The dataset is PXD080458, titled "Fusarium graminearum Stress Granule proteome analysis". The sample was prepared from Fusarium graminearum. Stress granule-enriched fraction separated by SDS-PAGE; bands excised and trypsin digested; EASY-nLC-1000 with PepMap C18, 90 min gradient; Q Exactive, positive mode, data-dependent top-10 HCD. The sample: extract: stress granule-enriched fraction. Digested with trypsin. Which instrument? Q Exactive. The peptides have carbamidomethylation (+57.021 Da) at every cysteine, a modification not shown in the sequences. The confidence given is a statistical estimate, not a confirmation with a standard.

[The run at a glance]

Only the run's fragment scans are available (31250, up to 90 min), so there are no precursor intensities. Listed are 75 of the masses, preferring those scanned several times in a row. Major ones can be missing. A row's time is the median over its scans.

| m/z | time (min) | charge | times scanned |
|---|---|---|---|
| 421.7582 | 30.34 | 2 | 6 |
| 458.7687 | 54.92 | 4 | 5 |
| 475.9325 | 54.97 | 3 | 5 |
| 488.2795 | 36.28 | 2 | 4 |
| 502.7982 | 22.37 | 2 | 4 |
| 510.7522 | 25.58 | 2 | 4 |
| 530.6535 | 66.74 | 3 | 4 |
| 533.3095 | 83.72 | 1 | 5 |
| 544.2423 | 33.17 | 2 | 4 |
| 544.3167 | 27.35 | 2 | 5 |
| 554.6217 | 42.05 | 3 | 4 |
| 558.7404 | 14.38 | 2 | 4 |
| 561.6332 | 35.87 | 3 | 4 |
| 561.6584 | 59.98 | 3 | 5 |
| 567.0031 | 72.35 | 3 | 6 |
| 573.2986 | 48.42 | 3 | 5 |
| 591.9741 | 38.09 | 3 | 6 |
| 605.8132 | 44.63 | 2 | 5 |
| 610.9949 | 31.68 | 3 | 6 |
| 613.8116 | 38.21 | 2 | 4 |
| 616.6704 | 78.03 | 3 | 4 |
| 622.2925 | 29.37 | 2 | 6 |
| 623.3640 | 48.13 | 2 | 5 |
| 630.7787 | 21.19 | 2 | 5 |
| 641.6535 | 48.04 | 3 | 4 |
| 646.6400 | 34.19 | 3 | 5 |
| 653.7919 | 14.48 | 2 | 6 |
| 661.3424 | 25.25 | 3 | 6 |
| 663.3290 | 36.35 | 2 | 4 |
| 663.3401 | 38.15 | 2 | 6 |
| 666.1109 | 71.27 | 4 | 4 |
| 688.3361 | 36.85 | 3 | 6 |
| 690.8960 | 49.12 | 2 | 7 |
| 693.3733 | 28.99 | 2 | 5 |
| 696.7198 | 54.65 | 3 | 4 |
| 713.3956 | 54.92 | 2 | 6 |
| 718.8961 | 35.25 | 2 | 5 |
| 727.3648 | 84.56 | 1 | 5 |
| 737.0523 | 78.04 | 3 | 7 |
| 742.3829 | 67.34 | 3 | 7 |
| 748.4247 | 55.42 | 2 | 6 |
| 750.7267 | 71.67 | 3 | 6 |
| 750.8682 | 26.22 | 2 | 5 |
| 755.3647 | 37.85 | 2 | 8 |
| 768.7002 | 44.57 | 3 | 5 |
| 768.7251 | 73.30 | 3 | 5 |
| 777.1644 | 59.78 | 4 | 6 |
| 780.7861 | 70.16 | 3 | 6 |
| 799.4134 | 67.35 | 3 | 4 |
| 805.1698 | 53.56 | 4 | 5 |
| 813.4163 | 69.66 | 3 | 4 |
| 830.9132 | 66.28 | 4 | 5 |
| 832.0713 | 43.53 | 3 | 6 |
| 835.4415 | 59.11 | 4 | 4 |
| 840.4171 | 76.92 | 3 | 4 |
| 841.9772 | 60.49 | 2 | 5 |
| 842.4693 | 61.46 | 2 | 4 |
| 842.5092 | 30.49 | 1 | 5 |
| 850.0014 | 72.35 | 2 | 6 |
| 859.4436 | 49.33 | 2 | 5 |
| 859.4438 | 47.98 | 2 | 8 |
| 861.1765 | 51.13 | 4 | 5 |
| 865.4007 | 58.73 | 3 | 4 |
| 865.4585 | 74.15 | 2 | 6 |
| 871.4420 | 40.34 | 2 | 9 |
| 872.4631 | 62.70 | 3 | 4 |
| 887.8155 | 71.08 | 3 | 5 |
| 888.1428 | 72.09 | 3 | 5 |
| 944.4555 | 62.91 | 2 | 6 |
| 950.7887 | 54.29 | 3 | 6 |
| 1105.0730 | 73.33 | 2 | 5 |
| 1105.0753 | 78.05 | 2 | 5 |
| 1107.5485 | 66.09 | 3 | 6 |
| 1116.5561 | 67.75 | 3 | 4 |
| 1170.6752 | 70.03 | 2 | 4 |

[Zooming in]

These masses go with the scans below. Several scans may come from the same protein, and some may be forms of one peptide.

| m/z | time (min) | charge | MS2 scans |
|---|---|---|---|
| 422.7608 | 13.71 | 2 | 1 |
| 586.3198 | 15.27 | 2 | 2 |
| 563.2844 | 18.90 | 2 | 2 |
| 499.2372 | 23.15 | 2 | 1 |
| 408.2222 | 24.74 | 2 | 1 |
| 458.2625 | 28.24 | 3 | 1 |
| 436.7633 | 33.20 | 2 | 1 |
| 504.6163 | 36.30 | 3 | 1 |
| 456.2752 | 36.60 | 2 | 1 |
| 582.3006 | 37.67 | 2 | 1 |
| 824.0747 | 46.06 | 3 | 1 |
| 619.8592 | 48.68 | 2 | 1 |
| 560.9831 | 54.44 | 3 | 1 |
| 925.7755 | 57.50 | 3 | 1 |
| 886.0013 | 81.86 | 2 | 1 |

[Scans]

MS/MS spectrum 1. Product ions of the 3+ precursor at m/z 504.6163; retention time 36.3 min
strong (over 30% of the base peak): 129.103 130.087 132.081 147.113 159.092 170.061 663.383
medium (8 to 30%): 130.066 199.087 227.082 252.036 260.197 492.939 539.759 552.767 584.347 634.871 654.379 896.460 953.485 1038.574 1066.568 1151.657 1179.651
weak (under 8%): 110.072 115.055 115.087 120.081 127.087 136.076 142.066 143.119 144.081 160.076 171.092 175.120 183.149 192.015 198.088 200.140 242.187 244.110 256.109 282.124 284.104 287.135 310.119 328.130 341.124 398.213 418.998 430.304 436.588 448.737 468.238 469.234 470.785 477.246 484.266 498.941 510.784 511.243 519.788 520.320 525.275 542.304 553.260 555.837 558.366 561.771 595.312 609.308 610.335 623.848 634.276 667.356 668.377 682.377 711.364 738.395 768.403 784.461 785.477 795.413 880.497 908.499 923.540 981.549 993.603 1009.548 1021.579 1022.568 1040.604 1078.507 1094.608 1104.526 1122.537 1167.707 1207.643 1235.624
Matched peaks:
147.113,y1
260.197,y2
430.304,y4
558.366,y5
784.461,y7
470.785,y8++
520.320,y9++
555.837,y10++
584.347,y11++
634.871,y12++
663.383,y13++
244.110,b2
129.103,y1-H2O
130.087,y1-NH3
242.187,y2-H2O
923.540,y8-NH3
654.379,y13-H2O++
711.364,b7-NH3
469.234,b9-NH3++
1122.537,b11-NH3
561.771,b11-NH3++
1235.624,b12-NH3
498.941,parent-NH3+++
287.135,int GTGA
159.092,immonium W
Match: WGTGAVRPEQGLLK
How sure: 99%
Close rivals: none

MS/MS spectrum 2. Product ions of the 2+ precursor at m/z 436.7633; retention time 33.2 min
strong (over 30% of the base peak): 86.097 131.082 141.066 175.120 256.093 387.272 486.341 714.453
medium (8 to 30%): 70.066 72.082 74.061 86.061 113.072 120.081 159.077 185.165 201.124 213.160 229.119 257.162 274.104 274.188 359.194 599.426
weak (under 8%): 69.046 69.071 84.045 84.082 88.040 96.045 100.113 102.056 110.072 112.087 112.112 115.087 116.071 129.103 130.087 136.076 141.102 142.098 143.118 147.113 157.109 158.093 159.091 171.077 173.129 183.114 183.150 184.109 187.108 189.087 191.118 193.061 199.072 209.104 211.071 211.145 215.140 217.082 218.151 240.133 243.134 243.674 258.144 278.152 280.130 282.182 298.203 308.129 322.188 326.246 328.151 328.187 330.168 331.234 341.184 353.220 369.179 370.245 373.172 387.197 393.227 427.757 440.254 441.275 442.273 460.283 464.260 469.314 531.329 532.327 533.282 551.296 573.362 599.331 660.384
Matched peaks:
175.120,y1
274.188,y2
387.272,y3
486.341,y4
243.674,y4++
599.426,y5
714.453,y6
159.077,b2
274.104,b3
157.109,y1-H2O
158.093,y1-NH3
257.162,y2-NH3
370.245,y3-NH3
469.314,y4-NH3
141.066,b2-H2O
256.093,b3-H2O
369.179,b4-H2O
131.082,a2
427.757,parent-H2O++
185.165,int IV-CO
189.087,int TD-CO
199.072,int TD-H2O
201.124,int DI-CO
213.160,int IV
217.082,int TD
229.119,int DI
326.246,int IVI
328.187,int DIV
330.168,int TDI
441.275,int DIVI
72.082,immonium V
74.061,immonium T
86.097,immonium L/I
88.040,immonium D
112.087,immonium R-NH3
Match: GTDIVIVR
How sure: 99%
Close rivals: none

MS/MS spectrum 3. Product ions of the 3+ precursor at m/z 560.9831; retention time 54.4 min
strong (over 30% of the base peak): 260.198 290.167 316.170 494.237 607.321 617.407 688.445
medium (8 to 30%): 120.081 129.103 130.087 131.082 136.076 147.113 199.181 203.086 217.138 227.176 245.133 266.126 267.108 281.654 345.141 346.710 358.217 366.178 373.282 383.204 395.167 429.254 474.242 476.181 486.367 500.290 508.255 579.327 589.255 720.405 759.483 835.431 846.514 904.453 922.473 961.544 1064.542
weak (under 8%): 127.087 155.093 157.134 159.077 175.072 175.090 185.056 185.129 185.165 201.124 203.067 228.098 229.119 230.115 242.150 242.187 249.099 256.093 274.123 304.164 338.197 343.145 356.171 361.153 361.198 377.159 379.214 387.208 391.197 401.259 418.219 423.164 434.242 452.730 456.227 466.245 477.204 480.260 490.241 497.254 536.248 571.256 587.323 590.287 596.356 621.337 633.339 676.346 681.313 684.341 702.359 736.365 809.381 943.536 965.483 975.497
Matched peaks:
147.113,y1
260.198,y2
373.282,y3
486.367,y4
617.407,y5
688.445,y6
759.483,y7
846.514,y8
961.544,y9
229.119,b2
366.178,b3
494.237,b4
607.321,b5
304.164,b5++
720.405,b6
835.431,b7
418.219,b7++
922.473,b8
497.254,b9++
1064.542,b10
129.103,y1-H2O
130.087,y1-NH3
242.187,y2-H2O
943.536,y9-H2O
904.453,b8-H2O
452.730,b8-H2O++
975.497,b9-H2O
201.124,a2
466.245,a4
579.327,a5
131.082,int SA-CO
159.077,int SA
175.072,int DS-CO
175.090,int AM-CO
185.056,int DS-H2O
199.181,int LI-CO
203.067,int DS
203.086,int AM
217.138,int MI-CO
227.176,int LI
230.115,int SAA
242.150,int QL
245.133,int MI
249.099,int EH-H2O
266.126,int HQ
267.108,int EH
274.123,int AAM
316.170,int AMI
345.141,int DSAA
358.217,int MIL
361.153,int SAAM
377.159,int EHQ-H2O
387.208,int AAMI
395.167,int EHQ
429.254,int AMIL
508.255,int EHQL
Match: VEHQLIDSAAMILIK
How sure: 99%
Close rivals: none

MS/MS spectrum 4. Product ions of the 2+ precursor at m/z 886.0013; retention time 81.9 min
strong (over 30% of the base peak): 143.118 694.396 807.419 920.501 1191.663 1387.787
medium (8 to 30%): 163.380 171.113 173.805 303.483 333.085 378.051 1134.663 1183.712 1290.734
Matched peaks:
807.419,y7
920.501,y8
1191.663,y11
1290.734,y12
1387.787,y13
694.396,y13++
171.113,b2
143.118,a2
Match: GIVNPVGTILSVAMMLR
How sure: 90%
Close rivals: none

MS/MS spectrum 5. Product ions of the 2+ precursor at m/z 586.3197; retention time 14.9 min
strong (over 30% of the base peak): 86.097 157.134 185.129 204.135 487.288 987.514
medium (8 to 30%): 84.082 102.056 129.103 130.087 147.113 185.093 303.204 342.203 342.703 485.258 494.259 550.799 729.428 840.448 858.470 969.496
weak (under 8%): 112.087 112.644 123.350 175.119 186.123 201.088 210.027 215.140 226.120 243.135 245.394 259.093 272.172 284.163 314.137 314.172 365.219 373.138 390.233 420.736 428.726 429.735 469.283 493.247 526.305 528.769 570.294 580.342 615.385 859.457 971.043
Matched peaks:
147.113,y1
204.135,y2
303.204,y3
390.233,y4
487.288,y5
615.385,y6
729.428,y7
365.219,y7++
858.470,y8
429.735,y8++
987.514,y9
494.259,y9++
550.799,y10++
185.129,b2
314.172,b3
129.103,y1-H2O
130.087,y1-NH3
186.123,y2-H2O
469.283,y5-H2O
420.736,y8-H2O++
969.496,y9-H2O
485.258,y9-H2O++
157.134,a2
185.093,int PS
215.140,int LE-CO
243.135,int LE
259.093,int EE
284.163,int PSV
373.138,int EEN
84.082,immonium K-NH3
86.097,immonium L/I
102.056,immonium E
Match: ALEENKPSVGK
How sure: 99%
Close rivals: none

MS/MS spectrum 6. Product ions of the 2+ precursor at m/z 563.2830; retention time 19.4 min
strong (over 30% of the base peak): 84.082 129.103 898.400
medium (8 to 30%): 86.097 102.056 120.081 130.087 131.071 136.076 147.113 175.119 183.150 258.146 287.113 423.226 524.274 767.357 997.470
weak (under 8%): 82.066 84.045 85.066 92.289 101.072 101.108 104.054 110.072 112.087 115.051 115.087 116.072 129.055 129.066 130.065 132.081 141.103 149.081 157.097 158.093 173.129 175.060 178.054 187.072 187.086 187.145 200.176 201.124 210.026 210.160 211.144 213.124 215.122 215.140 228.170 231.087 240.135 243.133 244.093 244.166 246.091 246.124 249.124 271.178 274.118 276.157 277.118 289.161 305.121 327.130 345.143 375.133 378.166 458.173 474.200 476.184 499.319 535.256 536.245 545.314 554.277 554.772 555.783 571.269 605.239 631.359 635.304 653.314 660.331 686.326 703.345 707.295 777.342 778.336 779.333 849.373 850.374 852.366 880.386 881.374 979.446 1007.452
Matched peaks:
147.113,y1
276.157,y2
423.226,y3
524.274,y4
653.314,y5
767.357,y6
898.400,y7
997.470,y8
228.170,b2
703.345,b6
979.446,b8
129.103,y1-H2O
130.087,y1-NH3
258.146,y2-H2O
635.304,y5-H2O
880.386,y7-H2O
881.374,y7-NH3
210.160,b2-H2O
211.144,b2-NH3
686.326,b6-NH3
101.108,a1
200.176,a2
554.277,parent-H2O++
554.772,parent-NH3++
327.130,int NET-H2O
345.143,int NET
375.133,int MNE
378.166,int ETF
474.200,int VMNE
476.184,int MNET
84.045,immonium E-H2O
84.082,immonium K-NH3
102.056,immonium E
104.054,immonium M
120.081,immonium F
Match: KVMNETFEK
How sure: 99%
Close rivals: none

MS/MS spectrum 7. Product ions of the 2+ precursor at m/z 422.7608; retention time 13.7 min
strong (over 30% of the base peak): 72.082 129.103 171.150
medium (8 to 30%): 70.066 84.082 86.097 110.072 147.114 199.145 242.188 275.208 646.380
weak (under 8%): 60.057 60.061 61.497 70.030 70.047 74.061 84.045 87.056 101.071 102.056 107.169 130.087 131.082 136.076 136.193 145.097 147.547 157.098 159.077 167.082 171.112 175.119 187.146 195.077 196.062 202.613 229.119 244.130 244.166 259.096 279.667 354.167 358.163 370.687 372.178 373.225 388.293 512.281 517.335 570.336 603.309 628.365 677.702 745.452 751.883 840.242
Matched peaks:
147.114,y1
275.208,y2
388.293,y3
517.335,y4
646.380,y5
745.452,y6
373.225,y6++
199.145,b2
129.103,y1-H2O
130.087,y1-NH3
628.365,y5-H2O
171.150,a2
229.119,int VE
242.188,int LK
259.096,int EE
354.167,int EEL-H2O
358.163,int VEE
372.178,int EEL
72.082,immonium V
84.045,immonium E-H2O
84.082,immonium K-NH3
86.097,immonium L/I
102.056,immonium E
Match: VVEELKK
How sure: 99%
Close rivals: none

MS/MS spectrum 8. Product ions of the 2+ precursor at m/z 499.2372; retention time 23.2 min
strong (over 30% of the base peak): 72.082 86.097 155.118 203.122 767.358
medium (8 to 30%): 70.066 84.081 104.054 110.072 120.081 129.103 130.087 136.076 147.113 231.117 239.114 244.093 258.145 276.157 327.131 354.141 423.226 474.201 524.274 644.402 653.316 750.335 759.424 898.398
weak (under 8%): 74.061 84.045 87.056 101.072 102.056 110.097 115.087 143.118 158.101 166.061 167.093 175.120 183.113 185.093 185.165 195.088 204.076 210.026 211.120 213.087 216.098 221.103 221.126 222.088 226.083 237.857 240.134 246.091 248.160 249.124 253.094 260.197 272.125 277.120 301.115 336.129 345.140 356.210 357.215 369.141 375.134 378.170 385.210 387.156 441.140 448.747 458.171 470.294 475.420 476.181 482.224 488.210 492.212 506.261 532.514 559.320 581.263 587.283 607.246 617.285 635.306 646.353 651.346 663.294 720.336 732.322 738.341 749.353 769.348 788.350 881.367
Compared with scan 6, the neutral mass is about 128.09 Da lighter. Recurring here: that scan's y1, y2, y3, y4, y5, y6 and y7.
Matched peaks:
147.113,y1
276.157,y2
423.226,y3
524.274,y4
653.316,y5
767.358,y6
898.398,y7
231.117,b2
474.201,b4
129.103,y1-H2O
130.087,y1-NH3
258.145,y2-H2O
506.261,y4-H2O
635.306,y5-H2O
749.353,y6-H2O
750.335,y6-NH3
881.367,y7-NH3
203.122,a2
216.098,int NE-CO
226.083,int NE-H2O
244.093,int NE
246.091,int MN
249.124,int TF
277.120,int FE
327.131,int NET-H2O
345.140,int NET
375.134,int MNE
476.181,int MNET
492.212,int NETF
72.082,immonium V
74.061,immonium T
84.045,immonium E-H2O
84.081,immonium K-NH3
87.056,immonium N
102.056,immonium E
104.054,immonium M
120.081,immonium F
Match: VMNETFEK
How sure: 99%
Close rivals: none
Probable second peptide in the scan: THDPSSILK [z=2] - b2 239.114, y2 260.197, b3 354.141, y6 644.402, b7 738.341, y7 759.424

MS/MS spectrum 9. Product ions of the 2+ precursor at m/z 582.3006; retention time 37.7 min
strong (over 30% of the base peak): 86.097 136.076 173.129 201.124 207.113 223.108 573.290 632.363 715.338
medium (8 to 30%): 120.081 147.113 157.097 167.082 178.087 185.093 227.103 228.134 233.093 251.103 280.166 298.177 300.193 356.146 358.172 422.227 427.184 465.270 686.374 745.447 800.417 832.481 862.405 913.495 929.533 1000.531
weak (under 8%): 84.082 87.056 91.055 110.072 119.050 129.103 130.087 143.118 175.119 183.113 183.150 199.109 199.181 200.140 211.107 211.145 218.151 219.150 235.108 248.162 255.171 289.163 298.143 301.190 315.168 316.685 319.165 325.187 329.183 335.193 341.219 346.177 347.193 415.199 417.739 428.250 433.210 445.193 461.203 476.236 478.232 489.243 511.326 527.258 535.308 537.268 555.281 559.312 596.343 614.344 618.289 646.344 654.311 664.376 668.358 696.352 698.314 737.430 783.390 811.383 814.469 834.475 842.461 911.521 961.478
Matched peaks:
147.113,y1
218.151,y2
347.193,y3
476.236,y4
573.290,y5
686.374,y6
800.417,y7
913.495,y8
1000.531,y9
251.103,b2
478.232,b4
129.103,y1-H2O
130.087,y1-NH3
200.140,y2-H2O
201.124,y2-NH3
329.183,y3-H2O
555.281,y5-H2O
668.358,y6-H2O
783.390,y7-NH3
233.093,b2-H2O
346.177,b3-H2O
461.203,b4-NH3
223.108,a2
183.150,int LP-CO
199.109,int PE-CO
211.145,int LP
227.103,int PE
228.134,int LN
315.168,int SLN
325.187,int NLP
341.219,int LNL
356.146,int PEE
427.184,int PEEA
428.250,int SLNL
84.082,immonium K-NH3
86.097,immonium L/I
87.056,immonium N
136.076,immonium Y
Match: YSLNLPEEAK
How sure: 99%
Close rivals: none
Probable second peptide in the scan: AYPSLPISSTK [z=2] - b2 235.108, y2 248.162, y3 335.193, y4 422.227, y5 535.308, y6 632.363, y7 745.447, y8 832.481, y9 929.533

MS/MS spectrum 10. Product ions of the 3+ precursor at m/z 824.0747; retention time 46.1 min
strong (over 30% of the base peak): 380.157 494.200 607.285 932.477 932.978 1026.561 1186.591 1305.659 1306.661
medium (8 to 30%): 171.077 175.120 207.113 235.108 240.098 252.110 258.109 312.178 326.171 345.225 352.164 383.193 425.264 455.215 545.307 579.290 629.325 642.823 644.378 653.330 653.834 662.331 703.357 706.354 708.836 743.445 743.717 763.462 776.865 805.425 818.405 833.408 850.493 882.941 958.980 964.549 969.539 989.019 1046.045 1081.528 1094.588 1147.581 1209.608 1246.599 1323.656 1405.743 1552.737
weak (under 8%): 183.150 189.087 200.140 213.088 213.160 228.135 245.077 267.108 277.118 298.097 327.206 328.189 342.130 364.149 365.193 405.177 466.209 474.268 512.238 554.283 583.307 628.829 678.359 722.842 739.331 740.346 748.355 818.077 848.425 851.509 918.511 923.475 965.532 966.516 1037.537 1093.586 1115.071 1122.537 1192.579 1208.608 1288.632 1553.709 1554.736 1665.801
Matched peaks:
175.120,y1
345.225,y3
474.268,y4
545.307,y5
644.378,y6
743.445,y7
969.539,y9
1026.561,y10
1186.591,y11
1323.656,y12
662.331,y12++
748.355,y14++
1552.737,y15
776.865,y15++
1665.801,y16
833.408,y16++
882.941,y17++
932.477,y18++
989.019,y19++
1046.045,y20++
380.157,b3
494.200,b4
607.285,b5
706.354,b6
805.425,b7
918.511,b8
1147.581,b11
642.823,b12++
722.842,b13++
653.330,y12-H2O++
923.475,y18-H2O++
1037.537,y20-NH3++
352.164,a3
466.209,a4
579.290,a5
678.359,a6
818.077,parent-H2O+++
818.405,parent-NH3+++
200.140,int NI-CO
213.160,int IV
228.135,int NI
240.098,int AEG-H2O
252.110,int HN
258.109,int AEG
267.108,int EH
298.097,int HC
326.171,int PEV
327.206,int NIV
328.189,int EVV
365.193,int HNI
383.193,int GPEV
653.834,y12-H2O++ isotope
932.978,y18++ isotope
Match: [Acetyl]-AEHNIVVLGGDHCGPEVVAEGIR
How sure: 99%
Close rivals: none

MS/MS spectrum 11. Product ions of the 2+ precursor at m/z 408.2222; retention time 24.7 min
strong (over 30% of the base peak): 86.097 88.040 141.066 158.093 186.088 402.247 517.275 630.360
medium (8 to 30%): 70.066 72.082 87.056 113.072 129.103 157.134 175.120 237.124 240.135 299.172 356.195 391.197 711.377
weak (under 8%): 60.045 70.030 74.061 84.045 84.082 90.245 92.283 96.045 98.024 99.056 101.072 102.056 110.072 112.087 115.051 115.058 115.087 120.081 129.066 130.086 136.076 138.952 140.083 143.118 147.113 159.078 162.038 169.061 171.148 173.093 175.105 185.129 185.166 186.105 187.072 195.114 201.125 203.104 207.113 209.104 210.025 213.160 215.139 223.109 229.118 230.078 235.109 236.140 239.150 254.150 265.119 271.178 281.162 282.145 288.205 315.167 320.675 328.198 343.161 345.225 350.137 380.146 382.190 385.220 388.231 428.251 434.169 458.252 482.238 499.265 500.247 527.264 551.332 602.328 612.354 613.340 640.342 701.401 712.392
Matched peaks:
175.120,y1
288.205,y2
345.225,y3
402.247,y4
517.275,y5
630.360,y6
701.401,y7
186.088,b2
299.172,b3
328.198,y3-NH3
385.220,y4-NH3
499.265,y5-H2O
500.247,y5-NH3
612.354,y6-H2O
169.061,b2-NH3
281.162,b3-H2O
282.145,b3-NH3
87.056,a1
158.093,a2
271.178,a3
115.051,int GG
157.134,int AL-CO
185.129,int AL
201.125,int LD-CO
229.118,int LD
230.078,int DGG
343.161,int LDGG
86.097,immonium L/I
88.040,immonium D
112.087,immonium R-NH3
Match: NALDGGLR
How sure: 99%
Close rivals: none

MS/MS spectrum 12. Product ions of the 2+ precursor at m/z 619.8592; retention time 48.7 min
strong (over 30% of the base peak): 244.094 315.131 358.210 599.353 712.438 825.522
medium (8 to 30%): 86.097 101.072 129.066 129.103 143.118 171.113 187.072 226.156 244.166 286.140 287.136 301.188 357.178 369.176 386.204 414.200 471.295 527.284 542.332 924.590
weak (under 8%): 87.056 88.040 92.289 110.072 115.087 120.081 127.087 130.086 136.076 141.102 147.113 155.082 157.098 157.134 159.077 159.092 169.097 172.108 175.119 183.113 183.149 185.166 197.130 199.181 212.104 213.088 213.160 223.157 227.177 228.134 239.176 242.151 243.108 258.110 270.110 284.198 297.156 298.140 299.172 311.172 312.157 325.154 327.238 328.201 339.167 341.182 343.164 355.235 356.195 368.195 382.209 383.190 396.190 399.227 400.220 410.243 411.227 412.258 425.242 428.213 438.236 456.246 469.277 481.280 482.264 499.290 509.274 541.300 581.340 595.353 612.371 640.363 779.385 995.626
Matched peaks:
147.113,y1
244.166,y2
301.188,y3
358.210,y4
471.295,y5
542.332,y6
599.353,y7
712.438,y8
825.522,y9
924.590,y10
995.626,y11
129.066,b2
244.094,b3
315.131,b4
414.200,b5
527.284,b6
640.363,b7
129.103,y1-H2O
130.086,y1-NH3
226.156,y2-H2O
341.182,y4-NH3
396.190,b5-H2O
509.274,b6-H2O
101.072,a2
287.136,a4
386.204,a5
499.290,a6
612.371,a7
127.087,int GP-CO
143.118,int AV-CO
155.082,int GP
159.077,int AD-CO
171.113,int AV
185.166,int VL-CO
187.072,int AD
199.181,int LL-CO
212.104,int GGP
213.160,int VL
227.177,int LL
228.134,int IGG
242.151,int LGA
258.110,int ADA
284.198,int AVL
286.140,int DAV
299.172,int GAIG
355.235,int LLGA
357.178,int ADAV
399.227,int DAVL
86.097,immonium L/I
88.040,immonium D
Match: GADAVLLGAIGGPK
How sure: 99%
Close rivals: none

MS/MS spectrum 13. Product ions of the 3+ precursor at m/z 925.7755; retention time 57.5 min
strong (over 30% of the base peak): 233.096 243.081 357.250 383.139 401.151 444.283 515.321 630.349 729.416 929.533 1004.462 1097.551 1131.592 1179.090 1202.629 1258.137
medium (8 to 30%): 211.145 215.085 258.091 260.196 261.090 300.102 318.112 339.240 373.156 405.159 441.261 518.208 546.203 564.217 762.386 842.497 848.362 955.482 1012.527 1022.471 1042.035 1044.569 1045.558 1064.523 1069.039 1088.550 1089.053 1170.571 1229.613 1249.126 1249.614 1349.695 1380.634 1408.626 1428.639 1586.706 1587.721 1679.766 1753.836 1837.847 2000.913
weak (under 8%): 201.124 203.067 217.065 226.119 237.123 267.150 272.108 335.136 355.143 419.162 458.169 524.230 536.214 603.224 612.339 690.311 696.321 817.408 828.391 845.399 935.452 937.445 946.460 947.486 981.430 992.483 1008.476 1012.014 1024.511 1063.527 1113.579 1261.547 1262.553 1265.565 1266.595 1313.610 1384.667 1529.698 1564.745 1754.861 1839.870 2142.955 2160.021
Matched peaks:
260.196,y2
357.250,y3
444.283,y4
515.321,y5
630.349,y6
729.416,y7
842.497,y8
929.533,y9
1044.569,y10
1131.592,y11
1202.629,y12
1349.695,y13
1753.836,y16
955.482,y17++
1012.014,y18++
1069.039,y19++
1097.551,y20++
1179.090,y21++
1229.613,y22++
1258.137,y23++
261.090,b2
318.112,b3
419.162,b4
1022.471,b9
339.240,y3-H2O
612.339,y6-H2O
1113.579,y11-H2O
946.460,y17-H2O++
1088.550,y20-H2O++
1089.053,y20-NH3++
1170.571,y21-NH3++
1249.126,y23-H2O++
1249.614,y23-NH3++
243.081,b2-H2O
300.102,b3-H2O
401.151,b4-H2O
564.217,b5-H2O
848.362,b8-H2O
1004.462,b9-H2O
1261.547,b11-H2O
1408.626,b12-H2O
233.096,a2
201.124,int SL
203.067,int SD
211.145,int PL
258.091,int PC
335.136,int YGN
405.159,int PCF
441.261,int GNLR
1262.553,b11-H2O isotope
Match: EMGTYGNLRPCFFASDSLVDASPLK
How sure: 99%
Close rivals: none

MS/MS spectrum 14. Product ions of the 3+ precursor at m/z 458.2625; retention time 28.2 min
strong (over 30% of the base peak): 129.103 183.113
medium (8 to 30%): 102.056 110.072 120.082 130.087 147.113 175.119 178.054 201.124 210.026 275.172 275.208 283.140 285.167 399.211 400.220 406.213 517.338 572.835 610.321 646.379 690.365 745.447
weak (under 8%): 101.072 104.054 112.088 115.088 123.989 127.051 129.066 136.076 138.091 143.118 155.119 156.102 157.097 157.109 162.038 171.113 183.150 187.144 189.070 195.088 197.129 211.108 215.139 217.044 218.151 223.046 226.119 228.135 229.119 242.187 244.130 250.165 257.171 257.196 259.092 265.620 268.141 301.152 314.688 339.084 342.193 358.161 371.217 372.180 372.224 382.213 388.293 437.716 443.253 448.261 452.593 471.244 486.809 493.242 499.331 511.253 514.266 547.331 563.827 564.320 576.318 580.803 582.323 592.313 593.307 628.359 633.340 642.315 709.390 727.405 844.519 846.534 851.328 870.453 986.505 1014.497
Against scan 7, this peptide measures about 528.26 Da heavier. Shared peaks include that scan's y1, y2, y3, y4, y5 and y6. Moved by the same mass: scan 7's b2 to 727.405 (b7 here).
Matched peaks:
147.113,y1
275.208,y2
388.293,y3
517.338,y4
646.379,y5
745.447,y6
844.519,y7
486.809,y8++
572.835,y10++
229.119,b2
727.405,b7
493.242,b9++
129.103,y1-H2O
130.087,y1-NH3
257.196,y2-H2O
250.165,y4-H2O++
314.688,y5-H2O++
563.827,y10-H2O++
564.320,y10-NH3++
211.108,b2-H2O
511.253,b5-H2O
610.321,b6-H2O
709.390,b7-H2O
102.056,a1
201.124,a2
301.152,int GDK
358.161,int VEE
372.180,int EEL
400.220,int VGDK
471.244,int VEEL
Match: EVGDKVVEELKK
How sure: 99%
Close rivals: none

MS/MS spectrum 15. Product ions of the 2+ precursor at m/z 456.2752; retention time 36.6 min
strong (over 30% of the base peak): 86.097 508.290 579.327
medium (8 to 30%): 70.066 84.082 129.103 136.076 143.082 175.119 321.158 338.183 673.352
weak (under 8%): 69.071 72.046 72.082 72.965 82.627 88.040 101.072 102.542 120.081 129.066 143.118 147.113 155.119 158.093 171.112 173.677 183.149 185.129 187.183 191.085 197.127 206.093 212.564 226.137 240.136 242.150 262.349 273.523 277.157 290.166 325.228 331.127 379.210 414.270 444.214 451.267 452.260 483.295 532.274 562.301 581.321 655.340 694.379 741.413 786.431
Matched peaks: -
Match: unknown
Part of the spectrum fits: KTLASDGIAGLYR [z=3] - y1 175.119, y2 338.183, b4 414.270, y3 451.267, y4 508.290, y5 579.327, b7 673.352, b8 786.431

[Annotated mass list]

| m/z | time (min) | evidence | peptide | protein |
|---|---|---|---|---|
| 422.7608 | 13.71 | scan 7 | VVEELKK | 3-isopropylmalate dehydrogenase (A0A2H3FI89) |
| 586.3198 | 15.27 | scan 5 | ALEENKPSVGK | 3-isopropylmalate dehydrogenase (A0A2H3FI89) |
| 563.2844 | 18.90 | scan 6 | KVMNETFEK | 3-isopropylmalate dehydrogenase (A0A2H3FI89) |
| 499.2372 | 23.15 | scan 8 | VMNETFEK | 3-isopropylmalate dehydrogenase (A0A2H3FI89) |
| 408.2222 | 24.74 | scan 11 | NALDGGLR | 3-isopropylmalate dehydrogenase (A0A2H3FI89) |
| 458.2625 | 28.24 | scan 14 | EVGDKVVEELKK | 3-isopropylmalate dehydrogenase (A0A2H3FI89) |
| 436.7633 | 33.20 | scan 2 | GTDIVIVR | 3-isopropylmalate dehydrogenase (A0A2H3FI89) |
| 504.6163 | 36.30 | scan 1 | WGTGAVRPEQGLLK | 3-isopropylmalate dehydrogenase (A0A2H3FI89) |
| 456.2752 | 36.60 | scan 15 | unknown | - |
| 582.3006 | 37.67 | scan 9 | YSLNLPEEAK | 3-isopropylmalate dehydrogenase (A0A2H3FI89) |
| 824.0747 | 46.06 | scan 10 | [Acetyl]-AEHNIVVLGGDHCGPEVVAEGIR | 3-isopropylmalate dehydrogenase (A0A2H3FI89) |
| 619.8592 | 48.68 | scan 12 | GADAVLLGAIGGPK | 3-isopropylmalate dehydrogenase (A0A2H3FI89) |
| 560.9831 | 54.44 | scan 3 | VEHQLIDSAAMILIK | 3-isopropylmalate dehydrogenase (A0A2H3FI89) |
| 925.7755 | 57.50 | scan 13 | EMGTYGNLRPCFFASDSLVDASPLK | 3-isopropylmalate dehydrogenase (A0A2H3FI89) |
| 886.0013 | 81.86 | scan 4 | GIVNPVGTILSVAMMLR | 3-isopropylmalate dehydrogenase (A0A2H3FI89) |

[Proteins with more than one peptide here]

- Scans 1, 2, 3, 4, 5, 6, 7, 8, 9, 10, 11, 12, 13 and 14: 14 peptides of 3-isopropylmalate dehydrogenase (FUG_LOCUS103875, A0A2H3FI89, Gibberella zeae). These scans cover residues 2-24, 28-38, 68-95, 99-123, 129-136, 203-211, 218-232, 298-324, 332-339 and 351-362 of its 366 residues.